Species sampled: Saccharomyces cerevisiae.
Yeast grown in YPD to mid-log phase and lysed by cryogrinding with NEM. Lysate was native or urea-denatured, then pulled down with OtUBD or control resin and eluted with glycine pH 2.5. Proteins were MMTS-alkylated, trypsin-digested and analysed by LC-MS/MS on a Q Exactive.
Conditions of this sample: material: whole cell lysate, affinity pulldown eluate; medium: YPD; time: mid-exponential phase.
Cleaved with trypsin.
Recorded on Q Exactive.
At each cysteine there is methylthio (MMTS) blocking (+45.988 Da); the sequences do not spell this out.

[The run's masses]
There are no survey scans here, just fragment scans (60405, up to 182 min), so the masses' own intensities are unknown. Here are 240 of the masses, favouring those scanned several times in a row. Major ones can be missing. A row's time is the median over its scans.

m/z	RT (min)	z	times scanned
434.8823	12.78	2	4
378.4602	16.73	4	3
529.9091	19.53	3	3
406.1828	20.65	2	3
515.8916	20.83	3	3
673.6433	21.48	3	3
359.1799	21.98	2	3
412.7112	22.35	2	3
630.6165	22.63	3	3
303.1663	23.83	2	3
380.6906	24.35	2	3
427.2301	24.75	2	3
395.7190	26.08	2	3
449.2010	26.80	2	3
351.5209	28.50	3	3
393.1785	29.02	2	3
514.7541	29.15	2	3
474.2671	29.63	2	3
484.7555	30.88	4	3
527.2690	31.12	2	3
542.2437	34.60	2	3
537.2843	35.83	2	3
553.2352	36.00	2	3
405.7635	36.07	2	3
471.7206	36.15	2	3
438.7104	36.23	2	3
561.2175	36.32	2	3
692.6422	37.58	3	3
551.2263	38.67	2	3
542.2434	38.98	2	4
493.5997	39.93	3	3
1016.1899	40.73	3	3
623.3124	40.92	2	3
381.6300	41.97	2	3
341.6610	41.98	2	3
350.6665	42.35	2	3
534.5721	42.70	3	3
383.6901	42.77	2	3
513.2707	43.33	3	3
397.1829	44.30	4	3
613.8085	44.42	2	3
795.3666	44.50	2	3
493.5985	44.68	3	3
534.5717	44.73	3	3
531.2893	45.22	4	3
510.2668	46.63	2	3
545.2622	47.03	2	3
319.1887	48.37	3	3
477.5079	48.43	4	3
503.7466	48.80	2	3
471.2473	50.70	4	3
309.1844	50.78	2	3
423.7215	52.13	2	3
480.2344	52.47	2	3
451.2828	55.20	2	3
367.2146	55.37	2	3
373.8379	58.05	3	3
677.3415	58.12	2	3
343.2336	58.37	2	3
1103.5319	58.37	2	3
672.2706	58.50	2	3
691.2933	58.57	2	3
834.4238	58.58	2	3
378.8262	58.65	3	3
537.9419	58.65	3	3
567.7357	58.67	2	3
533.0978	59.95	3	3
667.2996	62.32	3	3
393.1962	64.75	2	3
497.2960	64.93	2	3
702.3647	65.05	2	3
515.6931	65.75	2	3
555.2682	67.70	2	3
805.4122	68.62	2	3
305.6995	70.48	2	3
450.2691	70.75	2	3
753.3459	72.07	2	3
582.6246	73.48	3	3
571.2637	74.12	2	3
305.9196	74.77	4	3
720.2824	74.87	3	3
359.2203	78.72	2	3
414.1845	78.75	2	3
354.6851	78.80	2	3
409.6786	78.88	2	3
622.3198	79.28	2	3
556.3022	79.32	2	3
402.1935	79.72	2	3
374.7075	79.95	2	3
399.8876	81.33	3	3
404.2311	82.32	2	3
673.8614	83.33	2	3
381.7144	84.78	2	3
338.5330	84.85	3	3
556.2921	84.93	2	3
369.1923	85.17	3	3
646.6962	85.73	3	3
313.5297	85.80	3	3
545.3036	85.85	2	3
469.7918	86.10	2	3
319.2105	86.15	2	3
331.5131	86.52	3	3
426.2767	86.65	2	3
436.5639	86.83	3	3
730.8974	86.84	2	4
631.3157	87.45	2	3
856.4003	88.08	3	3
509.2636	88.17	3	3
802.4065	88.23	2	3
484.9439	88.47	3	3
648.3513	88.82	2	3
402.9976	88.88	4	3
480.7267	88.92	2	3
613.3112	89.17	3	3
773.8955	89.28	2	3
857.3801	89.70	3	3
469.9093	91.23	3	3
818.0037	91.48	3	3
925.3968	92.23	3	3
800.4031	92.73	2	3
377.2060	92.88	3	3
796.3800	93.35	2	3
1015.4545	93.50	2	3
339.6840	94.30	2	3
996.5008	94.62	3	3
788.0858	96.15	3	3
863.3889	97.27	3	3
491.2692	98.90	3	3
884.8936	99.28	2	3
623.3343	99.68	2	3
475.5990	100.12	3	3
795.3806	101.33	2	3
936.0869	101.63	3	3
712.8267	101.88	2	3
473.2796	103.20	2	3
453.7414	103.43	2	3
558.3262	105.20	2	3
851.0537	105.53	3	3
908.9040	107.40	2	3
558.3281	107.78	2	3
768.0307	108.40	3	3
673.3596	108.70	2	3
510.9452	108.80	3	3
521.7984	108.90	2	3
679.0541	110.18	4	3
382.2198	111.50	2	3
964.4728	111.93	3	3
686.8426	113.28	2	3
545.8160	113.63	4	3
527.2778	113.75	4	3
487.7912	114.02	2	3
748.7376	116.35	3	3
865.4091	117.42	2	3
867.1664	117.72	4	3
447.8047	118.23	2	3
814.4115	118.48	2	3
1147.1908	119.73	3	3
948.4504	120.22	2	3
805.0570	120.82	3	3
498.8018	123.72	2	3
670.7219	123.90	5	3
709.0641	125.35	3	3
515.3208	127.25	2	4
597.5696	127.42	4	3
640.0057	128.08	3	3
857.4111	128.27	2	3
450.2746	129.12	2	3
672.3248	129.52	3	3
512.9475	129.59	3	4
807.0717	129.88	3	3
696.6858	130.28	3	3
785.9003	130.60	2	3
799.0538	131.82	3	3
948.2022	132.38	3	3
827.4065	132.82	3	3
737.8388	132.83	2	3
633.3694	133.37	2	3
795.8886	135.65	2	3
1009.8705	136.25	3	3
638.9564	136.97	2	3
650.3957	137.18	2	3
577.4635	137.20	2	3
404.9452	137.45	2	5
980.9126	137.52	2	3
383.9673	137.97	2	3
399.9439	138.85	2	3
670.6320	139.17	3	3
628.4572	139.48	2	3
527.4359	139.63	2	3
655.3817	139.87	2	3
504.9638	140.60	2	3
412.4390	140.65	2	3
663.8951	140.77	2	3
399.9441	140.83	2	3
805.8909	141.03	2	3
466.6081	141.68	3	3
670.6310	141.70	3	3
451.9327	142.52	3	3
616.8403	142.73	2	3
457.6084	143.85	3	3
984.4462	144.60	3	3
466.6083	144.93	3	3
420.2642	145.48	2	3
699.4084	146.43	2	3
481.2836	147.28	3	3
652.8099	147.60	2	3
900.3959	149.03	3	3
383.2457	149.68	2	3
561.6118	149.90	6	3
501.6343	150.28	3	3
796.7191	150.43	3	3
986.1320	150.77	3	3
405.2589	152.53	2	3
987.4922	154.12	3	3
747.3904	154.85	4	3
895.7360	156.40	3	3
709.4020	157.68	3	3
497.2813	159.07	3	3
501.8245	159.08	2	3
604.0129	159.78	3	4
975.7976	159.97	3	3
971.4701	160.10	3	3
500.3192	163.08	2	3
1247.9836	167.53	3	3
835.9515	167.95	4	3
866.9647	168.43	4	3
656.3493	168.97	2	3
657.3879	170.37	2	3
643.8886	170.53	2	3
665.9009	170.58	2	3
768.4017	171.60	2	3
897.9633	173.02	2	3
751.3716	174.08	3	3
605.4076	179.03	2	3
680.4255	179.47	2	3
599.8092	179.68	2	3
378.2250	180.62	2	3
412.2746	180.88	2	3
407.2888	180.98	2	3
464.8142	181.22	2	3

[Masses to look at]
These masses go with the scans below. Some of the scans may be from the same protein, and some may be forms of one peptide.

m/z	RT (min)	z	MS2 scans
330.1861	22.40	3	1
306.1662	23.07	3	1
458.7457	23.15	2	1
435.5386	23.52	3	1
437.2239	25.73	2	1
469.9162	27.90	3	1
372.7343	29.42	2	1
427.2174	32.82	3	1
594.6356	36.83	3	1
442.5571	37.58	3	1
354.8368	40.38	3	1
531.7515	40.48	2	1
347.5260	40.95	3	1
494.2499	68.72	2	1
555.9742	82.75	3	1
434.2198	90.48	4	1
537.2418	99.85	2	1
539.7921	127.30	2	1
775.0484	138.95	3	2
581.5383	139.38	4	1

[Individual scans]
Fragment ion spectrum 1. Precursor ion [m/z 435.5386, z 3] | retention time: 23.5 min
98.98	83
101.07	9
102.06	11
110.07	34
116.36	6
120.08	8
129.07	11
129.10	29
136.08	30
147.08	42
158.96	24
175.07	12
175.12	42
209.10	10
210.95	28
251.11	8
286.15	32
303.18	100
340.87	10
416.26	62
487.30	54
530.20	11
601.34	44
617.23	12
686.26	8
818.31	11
Identified fragments: 175.12 (y_1), 303.18 (y_2), 416.26 (y_3), 487.30 (y_4), 601.34 (y_5), 175.07 (b_2), 530.20 (b_5), 617.23 (b_6), 818.31 (b_8), 286.15 (y_2-17), 686.26 (b_7-18), 147.08 (a_2), 209.10 (int(AH)), 101.07 (immonium Q), 110.07 (immonium H)
Candidate: SSAHM[Oxidation]SSNAIQR (prob. 0.99)

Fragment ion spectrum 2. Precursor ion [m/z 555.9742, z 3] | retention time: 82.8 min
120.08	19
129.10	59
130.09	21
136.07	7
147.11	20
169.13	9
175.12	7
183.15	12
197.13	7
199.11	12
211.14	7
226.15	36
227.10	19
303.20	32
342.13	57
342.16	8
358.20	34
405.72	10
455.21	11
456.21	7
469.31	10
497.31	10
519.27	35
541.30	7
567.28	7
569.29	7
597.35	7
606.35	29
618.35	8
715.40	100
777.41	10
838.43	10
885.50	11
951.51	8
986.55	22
Identified fragments: 147.11 (y_1), 303.20 (y_3), 519.27 (y_5), 618.35 (y_6), 715.40 (y_7), 358.20 (y_7^2+), 885.50 (y_9), 986.55 (y_10), 606.35 (y_12^2+), 211.14 (b_2), 455.21 (b_4), 838.43 (b_8), 951.51 (b_9), 129.10 (y_1-18), 130.09 (y_1-17), 597.35 (y_12-18^2+), 183.15 (a_2), 169.13 (int(PV-28)), 197.13 (int(PV)), 199.11 (int(PE-28)), 226.15 (int(PK)), 227.10 (int(PE)), 342.13 (int(PED)), 567.28 (int(PEDPK)), 569.29 (int(PVTDGV))
Candidate: LPEDPKTGLPVTDGVK (prob. 0.99)

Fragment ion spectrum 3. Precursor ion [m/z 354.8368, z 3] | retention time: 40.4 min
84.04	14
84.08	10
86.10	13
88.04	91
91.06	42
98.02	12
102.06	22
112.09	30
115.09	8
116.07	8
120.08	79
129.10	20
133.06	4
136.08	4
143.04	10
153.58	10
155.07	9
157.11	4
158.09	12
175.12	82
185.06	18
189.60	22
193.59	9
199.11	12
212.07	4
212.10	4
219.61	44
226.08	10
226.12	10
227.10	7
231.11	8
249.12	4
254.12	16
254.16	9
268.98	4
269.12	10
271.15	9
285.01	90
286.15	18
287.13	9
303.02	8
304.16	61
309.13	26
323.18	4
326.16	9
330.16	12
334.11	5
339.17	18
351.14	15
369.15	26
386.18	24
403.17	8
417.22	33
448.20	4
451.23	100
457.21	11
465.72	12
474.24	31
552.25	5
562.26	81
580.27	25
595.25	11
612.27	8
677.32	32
Identified fragments: 175.12 (y_1), 304.16 (y_2), 451.23 (y_3), 226.12 (y_3^2+), 580.27 (y_4), 677.32 (y_5), 339.17 (y_5^2+), 417.22 (y_6^2+), 474.24 (y_7^2+), 386.18 (b_3), 193.59 (b_3^2+), 612.27 (b_5), 157.11 (y_1-18), 158.09 (y_1-17), 286.15 (y_2-18), 287.13 (y_2-17), 562.26 (y_4-18), 330.16 (y_5-18^2+), 465.72 (y_7-17^2+), 212.07 (b_2-18), 369.15 (b_3-17), 595.25 (b_5-17), 88.04 (a_1), 199.11 (int(PE-28)), 227.10 (int(PE)), 254.16 (int(RP)), 271.15 (int(NR)), 84.04 (immonium E-18), 102.06 (immonium E), 112.09 (immonium R-17), 120.08 (immonium F)
Candidate: DNRPEFER (prob. 0.99)

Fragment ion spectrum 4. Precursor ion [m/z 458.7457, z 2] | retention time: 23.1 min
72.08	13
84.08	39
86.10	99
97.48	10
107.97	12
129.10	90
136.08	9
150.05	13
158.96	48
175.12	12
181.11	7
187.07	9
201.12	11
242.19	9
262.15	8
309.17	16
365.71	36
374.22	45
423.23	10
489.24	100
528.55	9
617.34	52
Identified fragments: 175.12 (y_1), 374.22 (y_3), 489.24 (y_4), 617.34 (y_5), 309.17 (y_5^2+), 365.71 (y_6^2+), 423.23 (y_7^2+), 187.07 (b_2), 242.19 (int(IK)), 84.08 (immonium K-17), 86.10 (immonium L/I)
Candidate: ADIKDAQR (prob. 0.99)

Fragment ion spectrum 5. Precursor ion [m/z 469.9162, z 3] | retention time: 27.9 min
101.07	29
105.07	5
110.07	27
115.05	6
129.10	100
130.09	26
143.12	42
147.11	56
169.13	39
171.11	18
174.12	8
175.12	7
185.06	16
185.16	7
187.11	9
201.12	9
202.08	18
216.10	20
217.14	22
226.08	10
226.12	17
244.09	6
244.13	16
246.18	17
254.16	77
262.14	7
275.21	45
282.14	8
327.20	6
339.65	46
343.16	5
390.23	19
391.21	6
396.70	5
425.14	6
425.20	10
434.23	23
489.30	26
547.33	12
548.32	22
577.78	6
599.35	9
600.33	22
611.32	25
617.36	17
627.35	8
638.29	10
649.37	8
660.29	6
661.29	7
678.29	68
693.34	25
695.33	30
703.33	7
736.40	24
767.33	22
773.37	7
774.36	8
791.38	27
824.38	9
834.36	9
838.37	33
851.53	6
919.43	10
Identified fragments: 147.11 (y_1), 275.21 (y_2), 390.23 (y_3), 489.30 (y_4), 617.36 (y_5), 254.16 (b_2), 282.14 (b_5^2+), 678.29 (b_6), 339.65 (b_6^2+), 791.38 (b_7), 919.43 (b_8), 129.10 (y_1-18), 130.09 (y_1-17), 599.35 (y_5-18), 600.33 (y_5-17), 187.11 (b_3-18^2+), 773.37 (b_7-18), 244.13 (int(DK)), 343.16 (int(QVD)), 425.14 (int(HGDD)), 101.07 (immonium Q), 110.07 (immonium H)
Candidate: RPHGDDLQVDKK (prob. 0.99)

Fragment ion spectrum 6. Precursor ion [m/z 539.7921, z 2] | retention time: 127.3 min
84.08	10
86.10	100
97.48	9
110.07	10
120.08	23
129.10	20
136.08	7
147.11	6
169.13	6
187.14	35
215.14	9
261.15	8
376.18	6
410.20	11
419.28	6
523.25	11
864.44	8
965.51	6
Identified fragments: 147.11 (y_1), 261.15 (y_2), 376.18 (y_3), 523.25 (y_4), 864.44 (y_7), 965.51 (y_8), 215.14 (b_2), 129.10 (y_1-18), 187.14 (a_2), 84.08 (immonium K-17), 86.10 (immonium L/I), 120.08 (immonium F)
Candidate: LTIDLFDNK (prob. 0.99)

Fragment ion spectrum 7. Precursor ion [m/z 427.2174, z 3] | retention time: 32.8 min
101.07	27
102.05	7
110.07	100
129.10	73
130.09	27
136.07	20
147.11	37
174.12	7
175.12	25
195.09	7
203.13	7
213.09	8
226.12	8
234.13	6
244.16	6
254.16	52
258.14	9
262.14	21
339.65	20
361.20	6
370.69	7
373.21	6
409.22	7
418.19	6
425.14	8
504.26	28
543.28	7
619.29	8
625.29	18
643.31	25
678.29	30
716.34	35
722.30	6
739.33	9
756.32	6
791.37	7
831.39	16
Relative to scan 5, the neutral mass is about 128.10 Da lighter. Recurring here: scan 5's b_2, b_6, b_6^2+, b_7 and y_1. Shifted by that mass: scan 5's y_3 to 262.14 (y_2 here), y_4 to 361.20 (y_3 here).
Identified fragments: 147.11 (y_1), 262.14 (y_2), 361.20 (y_3), 254.16 (b_2), 678.29 (b_6), 339.65 (b_6^2+), 791.37 (b_7), 129.10 (y_1-18), 130.09 (y_1-17), 195.09 (int(HG)), 425.14 (int(HGDD)), 101.07 (immonium Q), 110.07 (immonium H)
Candidate: RPHGDDLQVDK (prob. 0.99)

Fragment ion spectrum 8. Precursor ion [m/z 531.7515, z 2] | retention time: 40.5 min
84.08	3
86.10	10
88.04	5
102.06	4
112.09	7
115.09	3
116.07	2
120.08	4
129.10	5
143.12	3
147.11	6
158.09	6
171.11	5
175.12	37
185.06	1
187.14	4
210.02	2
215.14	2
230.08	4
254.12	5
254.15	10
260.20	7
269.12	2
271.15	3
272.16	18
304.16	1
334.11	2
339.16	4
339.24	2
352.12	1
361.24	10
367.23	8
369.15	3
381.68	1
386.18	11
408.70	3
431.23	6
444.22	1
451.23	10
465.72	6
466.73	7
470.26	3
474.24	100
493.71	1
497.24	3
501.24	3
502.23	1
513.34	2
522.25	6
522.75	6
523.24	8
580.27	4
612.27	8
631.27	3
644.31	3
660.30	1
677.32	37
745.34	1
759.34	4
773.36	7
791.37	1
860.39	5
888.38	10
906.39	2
The same neutral mass as scan 3, at another charge and at about the same time. Shared peaks include that scan's b_5, y_1, y_2, y_3, y_4, y_5, y_5^2+ and y_7^2+.
Identified fragments: 175.12 (y_1), 304.16 (y_2), 451.23 (y_3), 580.27 (y_4), 677.32 (y_5), 339.16 (y_5^2+), 474.24 (y_7^2+), 230.08 (b_2), 386.18 (b_3), 612.27 (b_5), 759.34 (b_6), 888.38 (b_7), 158.09 (y_1-17), 660.30 (y_5-17), 408.70 (y_6-17^2+), 465.72 (y_7-17^2+), 369.15 (b_3-17), 88.04 (a_1), 860.39 (a_7), 522.75 (prec-18^2+), 523.24 (prec-17^2+), 271.15 (int(NR)), 497.24 (int(NRPE)), 102.06 (immonium E), 112.09 (immonium R-17), 120.08 (immonium F)
Candidate: DNRPEFER (prob. 0.99)

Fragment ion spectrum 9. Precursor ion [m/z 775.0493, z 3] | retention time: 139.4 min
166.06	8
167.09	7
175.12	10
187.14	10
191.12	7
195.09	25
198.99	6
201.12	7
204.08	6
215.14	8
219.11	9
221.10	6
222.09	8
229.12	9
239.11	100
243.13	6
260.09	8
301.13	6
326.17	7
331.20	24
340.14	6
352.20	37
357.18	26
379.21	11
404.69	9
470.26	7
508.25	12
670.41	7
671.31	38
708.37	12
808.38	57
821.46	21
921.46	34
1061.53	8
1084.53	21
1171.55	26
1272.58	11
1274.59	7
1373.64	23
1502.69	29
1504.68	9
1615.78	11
Identified fragments: 175.12 (y_1), 379.21 (y_3), 508.25 (y_4), 671.31 (y_5), 808.38 (y_6), 404.69 (y_6^2+), 921.46 (y_7), 1084.53 (y_8), 1171.55 (y_9), 1272.58 (y_10), 1373.64 (y_11), 1502.69 (y_12), 1615.78 (y_13), 239.11 (b_2), 352.20 (b_3), 708.37 (b_6), 821.46 (b_7), 221.10 (b_2-18), 201.12 (int(DL-28)), 215.14 (int(IE-28)), 229.12 (int(DL)), 243.13 (int(IE)), 301.13 (int(HY)), 357.18 (int(LQD)), 470.26 (int(LQDL))
Candidate: THLQDLIETTSYIHYEGFR (prob. 0.99)

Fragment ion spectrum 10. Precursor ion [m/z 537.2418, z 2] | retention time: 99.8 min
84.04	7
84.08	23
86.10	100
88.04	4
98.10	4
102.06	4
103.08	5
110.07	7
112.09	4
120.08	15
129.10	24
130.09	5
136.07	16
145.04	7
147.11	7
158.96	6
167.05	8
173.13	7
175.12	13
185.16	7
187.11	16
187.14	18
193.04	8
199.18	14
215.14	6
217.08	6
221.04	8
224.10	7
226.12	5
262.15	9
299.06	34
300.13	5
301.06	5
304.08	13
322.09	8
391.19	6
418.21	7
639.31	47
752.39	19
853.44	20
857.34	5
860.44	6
Identified fragments: 175.12 (y_1), 262.15 (y_2), 391.19 (y_3), 639.31 (y_5), 752.39 (y_6), 853.44 (y_7), 221.04 (b_2), 322.09 (b_3), 418.21 (y_7-18^2+), 304.08 (b_3-18), 193.04 (a_2), 187.14 (int(TL-28)), 215.14 (int(TL)), 217.08 (int(ES)), 84.04 (immonium E-18), 86.10 (immonium L/I), 102.06 (immonium E), 112.09 (immonium R-17), 120.08 (immonium F)
Candidate: ACTLTFESR (prob. 0.99)

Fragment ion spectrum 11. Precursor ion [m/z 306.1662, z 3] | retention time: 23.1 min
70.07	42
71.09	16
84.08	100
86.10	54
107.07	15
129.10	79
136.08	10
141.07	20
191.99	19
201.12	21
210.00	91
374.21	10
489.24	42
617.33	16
The same neutral mass as scan 4, in a different charge state and at about the same time. Recurring here: scan 4's y_3, y_4 and y_5.
Identified fragments: 374.21 (y_3), 489.24 (y_4), 617.33 (y_5), 84.08 (immonium K-17), 86.10 (immonium L/I)
Candidate: ADIKDAQR (prob. 0.90)

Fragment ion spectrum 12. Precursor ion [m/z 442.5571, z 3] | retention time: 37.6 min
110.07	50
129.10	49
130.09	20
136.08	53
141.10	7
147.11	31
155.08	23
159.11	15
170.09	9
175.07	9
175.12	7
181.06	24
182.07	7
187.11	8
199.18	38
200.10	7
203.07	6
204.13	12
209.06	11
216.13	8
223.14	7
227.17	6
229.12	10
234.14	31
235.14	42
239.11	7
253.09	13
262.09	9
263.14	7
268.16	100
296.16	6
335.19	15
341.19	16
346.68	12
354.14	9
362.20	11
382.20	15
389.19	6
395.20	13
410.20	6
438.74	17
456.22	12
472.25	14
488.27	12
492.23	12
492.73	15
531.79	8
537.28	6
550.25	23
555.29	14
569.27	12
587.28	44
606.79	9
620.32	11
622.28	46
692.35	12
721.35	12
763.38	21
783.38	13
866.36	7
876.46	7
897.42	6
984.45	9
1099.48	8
Identified fragments: 147.11 (y_1), 234.14 (y_2), 492.23 (y_4), 620.32 (y_5), 783.38 (y_6), 897.42 (y_7), 492.73 (y_8^2+), 1099.48 (y_9), 550.25 (y_9^2+), 606.79 (y_10^2+), 227.17 (b_2), 129.10 (y_1-18), 130.09 (y_1-17), 216.13 (y_2-18), 199.18 (a_2), 136.08 (immonium Y)
Candidate: IIDSNYKEESK (prob. 0.99)

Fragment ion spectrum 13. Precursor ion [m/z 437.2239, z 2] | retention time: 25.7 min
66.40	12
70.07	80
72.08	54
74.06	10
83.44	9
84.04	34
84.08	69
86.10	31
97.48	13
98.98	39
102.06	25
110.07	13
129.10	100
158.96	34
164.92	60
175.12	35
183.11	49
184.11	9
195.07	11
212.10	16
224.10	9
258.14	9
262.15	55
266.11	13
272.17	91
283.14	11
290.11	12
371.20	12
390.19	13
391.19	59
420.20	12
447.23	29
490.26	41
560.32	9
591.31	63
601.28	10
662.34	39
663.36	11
Identified fragments: 175.12 (y_1), 262.15 (y_2), 391.19 (y_3), 490.26 (y_4), 591.31 (y_5), 662.34 (y_6), 212.10 (b_2), 283.14 (b_3), 371.20 (y_7-18^2+), 195.07 (b_2-17), 266.11 (b_3-17), 184.11 (a_2), 70.07 (immonium P), 72.08 (immonium V), 74.06 (immonium T), 84.04 (immonium E-18), 102.06 (immonium E)
Candidate: NPATVESR (prob. 0.99)

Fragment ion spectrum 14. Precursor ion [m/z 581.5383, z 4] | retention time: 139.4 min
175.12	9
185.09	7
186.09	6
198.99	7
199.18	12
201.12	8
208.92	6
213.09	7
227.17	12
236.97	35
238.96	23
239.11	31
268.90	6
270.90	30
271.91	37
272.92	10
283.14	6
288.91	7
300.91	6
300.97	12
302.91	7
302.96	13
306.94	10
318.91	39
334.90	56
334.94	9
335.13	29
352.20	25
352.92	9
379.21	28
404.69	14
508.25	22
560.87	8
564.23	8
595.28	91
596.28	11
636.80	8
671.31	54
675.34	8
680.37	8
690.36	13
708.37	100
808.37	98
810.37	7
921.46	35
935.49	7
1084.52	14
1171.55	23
The same neutral mass as scan 9, at another charge and at about the same time. The peaks in common include scan 9's y_3, y_4, y_5, y_6, y_6^2+, y_7, y_8 and y_9.
Identified fragments: 175.12 (y_1), 379.21 (y_3), 508.25 (y_4), 671.31 (y_5), 808.37 (y_6), 404.69 (y_6^2+), 921.46 (y_7), 1084.52 (y_8), 1171.55 (y_9), 636.80 (y_10^2+), 239.11 (b_2), 352.20 (b_3), 595.28 (b_5), 708.37 (b_6), 690.36 (b_6-18), 680.37 (a_6), 199.18 (int(LI-28)), 227.17 (int(LI))
Candidate: THLQDLIETTSYIHYEGFR (prob. 0.99)

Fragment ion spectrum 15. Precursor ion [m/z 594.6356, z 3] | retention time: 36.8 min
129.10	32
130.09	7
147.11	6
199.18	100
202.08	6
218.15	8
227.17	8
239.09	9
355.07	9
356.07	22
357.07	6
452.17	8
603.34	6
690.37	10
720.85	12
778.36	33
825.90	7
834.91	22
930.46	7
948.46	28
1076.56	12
Relative to scan 12, the neutral mass is about 456.24 Da heavier. Recurring here: that scan's b_2 and y_1. Shifted by that mass, divided by the ion's charge: scan 12's y_2 to 690.37 (y_6 here), y_4 to 948.46 (y_8 here), y_5 to 1076.56 (y_9 here), y_8^2+ to 720.85 (y_12^2+ here), y_9^2+ to 778.36 (y_13^2+ here).
Identified fragments: 147.11 (y_1), 218.15 (y_2), 603.34 (y_5), 690.37 (y_6), 948.46 (y_8), 1076.56 (y_9), 720.85 (y_12^2+), 778.36 (y_13^2+), 834.91 (y_14^2+), 227.17 (b_2), 129.10 (y_1-18), 130.09 (y_1-17), 930.46 (y_8-18), 825.90 (y_14-18^2+), 199.18 (a_2), 202.08 (int(SN))
Candidate: IIDSNYKEESKEQAK (prob. 0.99)

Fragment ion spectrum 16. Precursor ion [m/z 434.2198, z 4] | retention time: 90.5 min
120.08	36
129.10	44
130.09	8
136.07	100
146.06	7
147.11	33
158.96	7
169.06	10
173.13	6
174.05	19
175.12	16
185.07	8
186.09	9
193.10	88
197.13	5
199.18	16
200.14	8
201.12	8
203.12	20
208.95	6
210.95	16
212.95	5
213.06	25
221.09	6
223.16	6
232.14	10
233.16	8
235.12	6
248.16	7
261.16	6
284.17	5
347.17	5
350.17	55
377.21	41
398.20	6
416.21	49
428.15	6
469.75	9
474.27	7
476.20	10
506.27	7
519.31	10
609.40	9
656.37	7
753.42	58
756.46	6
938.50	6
Identified fragments: no assignments
Candidate: no reliable match

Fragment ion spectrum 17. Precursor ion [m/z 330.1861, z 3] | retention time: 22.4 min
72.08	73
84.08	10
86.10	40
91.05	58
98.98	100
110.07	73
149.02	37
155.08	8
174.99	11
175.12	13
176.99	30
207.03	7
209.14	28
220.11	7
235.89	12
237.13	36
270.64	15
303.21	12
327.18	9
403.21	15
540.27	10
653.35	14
Identified fragments: 175.12 (y_1), 403.21 (y_3), 540.27 (y_4), 270.64 (y_4^2+), 653.35 (y_5), 327.18 (y_5^2+), 237.13 (b_2), 209.14 (a_2), 72.08 (immonium V), 86.10 (immonium L/I), 110.07 (immonium H)
Candidate: VHVLHNNR (prob. 0.99)

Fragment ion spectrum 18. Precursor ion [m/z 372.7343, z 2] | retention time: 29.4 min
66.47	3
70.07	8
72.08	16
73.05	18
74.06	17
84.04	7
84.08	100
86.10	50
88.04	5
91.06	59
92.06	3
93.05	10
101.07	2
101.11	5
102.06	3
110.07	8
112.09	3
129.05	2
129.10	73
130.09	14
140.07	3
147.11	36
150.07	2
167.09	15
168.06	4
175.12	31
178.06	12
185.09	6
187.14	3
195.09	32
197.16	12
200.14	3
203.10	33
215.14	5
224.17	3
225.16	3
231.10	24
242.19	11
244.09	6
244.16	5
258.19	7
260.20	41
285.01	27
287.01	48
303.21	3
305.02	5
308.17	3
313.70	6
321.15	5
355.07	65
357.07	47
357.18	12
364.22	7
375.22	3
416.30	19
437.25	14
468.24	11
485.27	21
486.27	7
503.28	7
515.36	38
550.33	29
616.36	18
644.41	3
Identified fragments: 147.11 (y_1), 260.20 (y_2), 616.36 (y_6), 200.14 (b_2), 485.27 (b_5), 129.10 (y_1-18), 130.09 (y_1-17), 242.19 (y_2-18), 468.24 (b_5-17), 101.11 (a_1), 364.22 (prec-17^2+), 357.18 (int(AEVG)), 72.08 (immonium V), 84.04 (immonium E-18), 84.08 (immonium K-17), 86.10 (immonium L/I), 102.06 (immonium E)
Candidate: KAEVGLK (prob. 0.25)

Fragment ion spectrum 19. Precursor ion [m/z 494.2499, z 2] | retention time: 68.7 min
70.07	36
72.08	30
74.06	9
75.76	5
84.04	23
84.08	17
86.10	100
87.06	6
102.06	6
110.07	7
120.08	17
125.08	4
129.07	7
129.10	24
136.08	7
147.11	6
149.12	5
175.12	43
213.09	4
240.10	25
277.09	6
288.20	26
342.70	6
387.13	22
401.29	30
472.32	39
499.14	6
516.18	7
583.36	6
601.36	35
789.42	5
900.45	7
Identified fragments: 175.12 (y_1), 288.20 (y_2), 401.29 (y_3), 472.32 (y_4), 601.36 (y_5), 240.10 (b_2), 387.13 (b_3), 516.18 (b_4), 583.36 (y_5-18), 499.14 (b_4-17), 84.04 (a_1), 277.09 (int(M[Oxidation]E)), 86.10 (immonium L/I), 102.06 (immonium E)
Candidate: [Gln->pyro-Glu]-QQM[Oxidation]EALIR (prob. 0.99)

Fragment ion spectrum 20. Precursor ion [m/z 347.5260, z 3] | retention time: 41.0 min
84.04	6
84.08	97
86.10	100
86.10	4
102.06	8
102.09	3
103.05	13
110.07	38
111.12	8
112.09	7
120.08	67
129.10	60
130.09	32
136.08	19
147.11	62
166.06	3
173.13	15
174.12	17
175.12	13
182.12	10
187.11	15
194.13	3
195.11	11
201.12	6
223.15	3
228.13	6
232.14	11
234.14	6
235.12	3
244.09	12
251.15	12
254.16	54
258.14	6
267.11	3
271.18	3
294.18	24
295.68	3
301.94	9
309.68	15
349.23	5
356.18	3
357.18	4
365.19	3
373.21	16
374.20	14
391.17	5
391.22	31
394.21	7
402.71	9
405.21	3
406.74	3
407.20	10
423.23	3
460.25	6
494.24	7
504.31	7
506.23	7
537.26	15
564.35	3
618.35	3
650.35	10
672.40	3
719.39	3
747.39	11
Identified fragments: 147.11 (y_1), 294.18 (y_2), 423.23 (y_3), 537.26 (y_4), 650.35 (y_5), 394.21 (y_6^2+), 254.16 (b_2), 391.22 (b_3), 504.31 (b_4), 618.35 (b_5), 309.68 (b_5^2+), 747.39 (b_6), 374.20 (b_6^2+), 129.10 (y_1-18), 130.09 (y_1-17), 405.21 (y_3-18), 373.21 (b_3-18), 187.11 (b_3-18^2+), 365.19 (b_6-18^2+), 719.39 (a_6), 223.15 (int(HL-28)), 228.13 (int(LN)), 235.12 (int(PH)), 244.09 (int(NE)), 251.15 (int(HL)), 357.18 (int(LNE)), 494.24 (int(HLNE)), 84.04 (immonium E-18), 84.08 (immonium K-17), 86.10 (immonium L/I), 102.06 (immonium E), 110.07 (immonium H), 112.09 (immonium R-17), 120.08 (immonium F)
Candidate: RPHLNEFK (prob. 0.99)

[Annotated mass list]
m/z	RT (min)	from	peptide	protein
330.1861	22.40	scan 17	VHVLHNNR	PFF1 (or a close relative)
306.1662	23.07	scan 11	ADIKDAQR	SSO2
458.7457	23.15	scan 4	ADIKDAQR	SSO2
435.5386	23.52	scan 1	SSAHM[Oxidation]SSNAIQR	CDC10
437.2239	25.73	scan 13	NPATVESR	NCS2
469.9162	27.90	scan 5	RPHGDDLQVDKK	YBR056W
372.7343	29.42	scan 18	KAEVGLK (only a guess)	SSB2 (or a close relative), if the peptide is right
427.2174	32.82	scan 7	RPHGDDLQVDK	YBR056W
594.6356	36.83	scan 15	IIDSNYKEESKEQAK	SSO2
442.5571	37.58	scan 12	IIDSNYKEESK	SSO2
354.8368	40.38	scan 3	DNRPEFER	UBC7
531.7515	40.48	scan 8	DNRPEFER	UBC7
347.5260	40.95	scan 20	RPHLNEFK	RSC3
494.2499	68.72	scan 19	[Gln->pyro-Glu]-QQM[Oxidation]EALIR	HEM13
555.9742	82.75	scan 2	LPEDPKTGLPVTDGVK	HEM13
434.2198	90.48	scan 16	not assigned	-
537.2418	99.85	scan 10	ACTLTFESR	PFF1 (or a close relative)
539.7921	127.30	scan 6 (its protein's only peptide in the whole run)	LTIDLFDNK	YKU70 (rests on one peptide)
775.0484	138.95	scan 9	THLQDLIETTSYIHYEGFR	CDC10
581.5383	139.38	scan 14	THLQDLIETTSYIHYEGFR	CDC10

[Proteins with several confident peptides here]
- Scans 1, 9 and 14: 2 peptides of Cell division control protein 10 (CDC10, P25342). These scans cover residues 278-296 and 311-322 of its 322 residues.
- Scans 2 and 19: 2 peptides of Oxygen-dependent coproporphyrinogen-III oxidase (HEM13, P11353). These scans cover residues 14-21 and 95-110 of its 328 residues.
- Scans 4, 11, 12 and 15: 3 peptides of Protein SSO2 (SSO2, P39926). These scans cover residues 100-107 and 135-149 of its 295 residues.
- Scans 5 and 7: 2 peptides of Uncharacterized glycosyl hydrolase YBR056W (YBR056W, P38081). These scans cover residues 402-413 of its 501 residues.
- Scans 10 and 17: 2 peptides of Vacuolar membrane protease (PFF1, P38244). These scans cover residues 803-810 and 834-842 of its 976 residues. Each could also come from a close relative.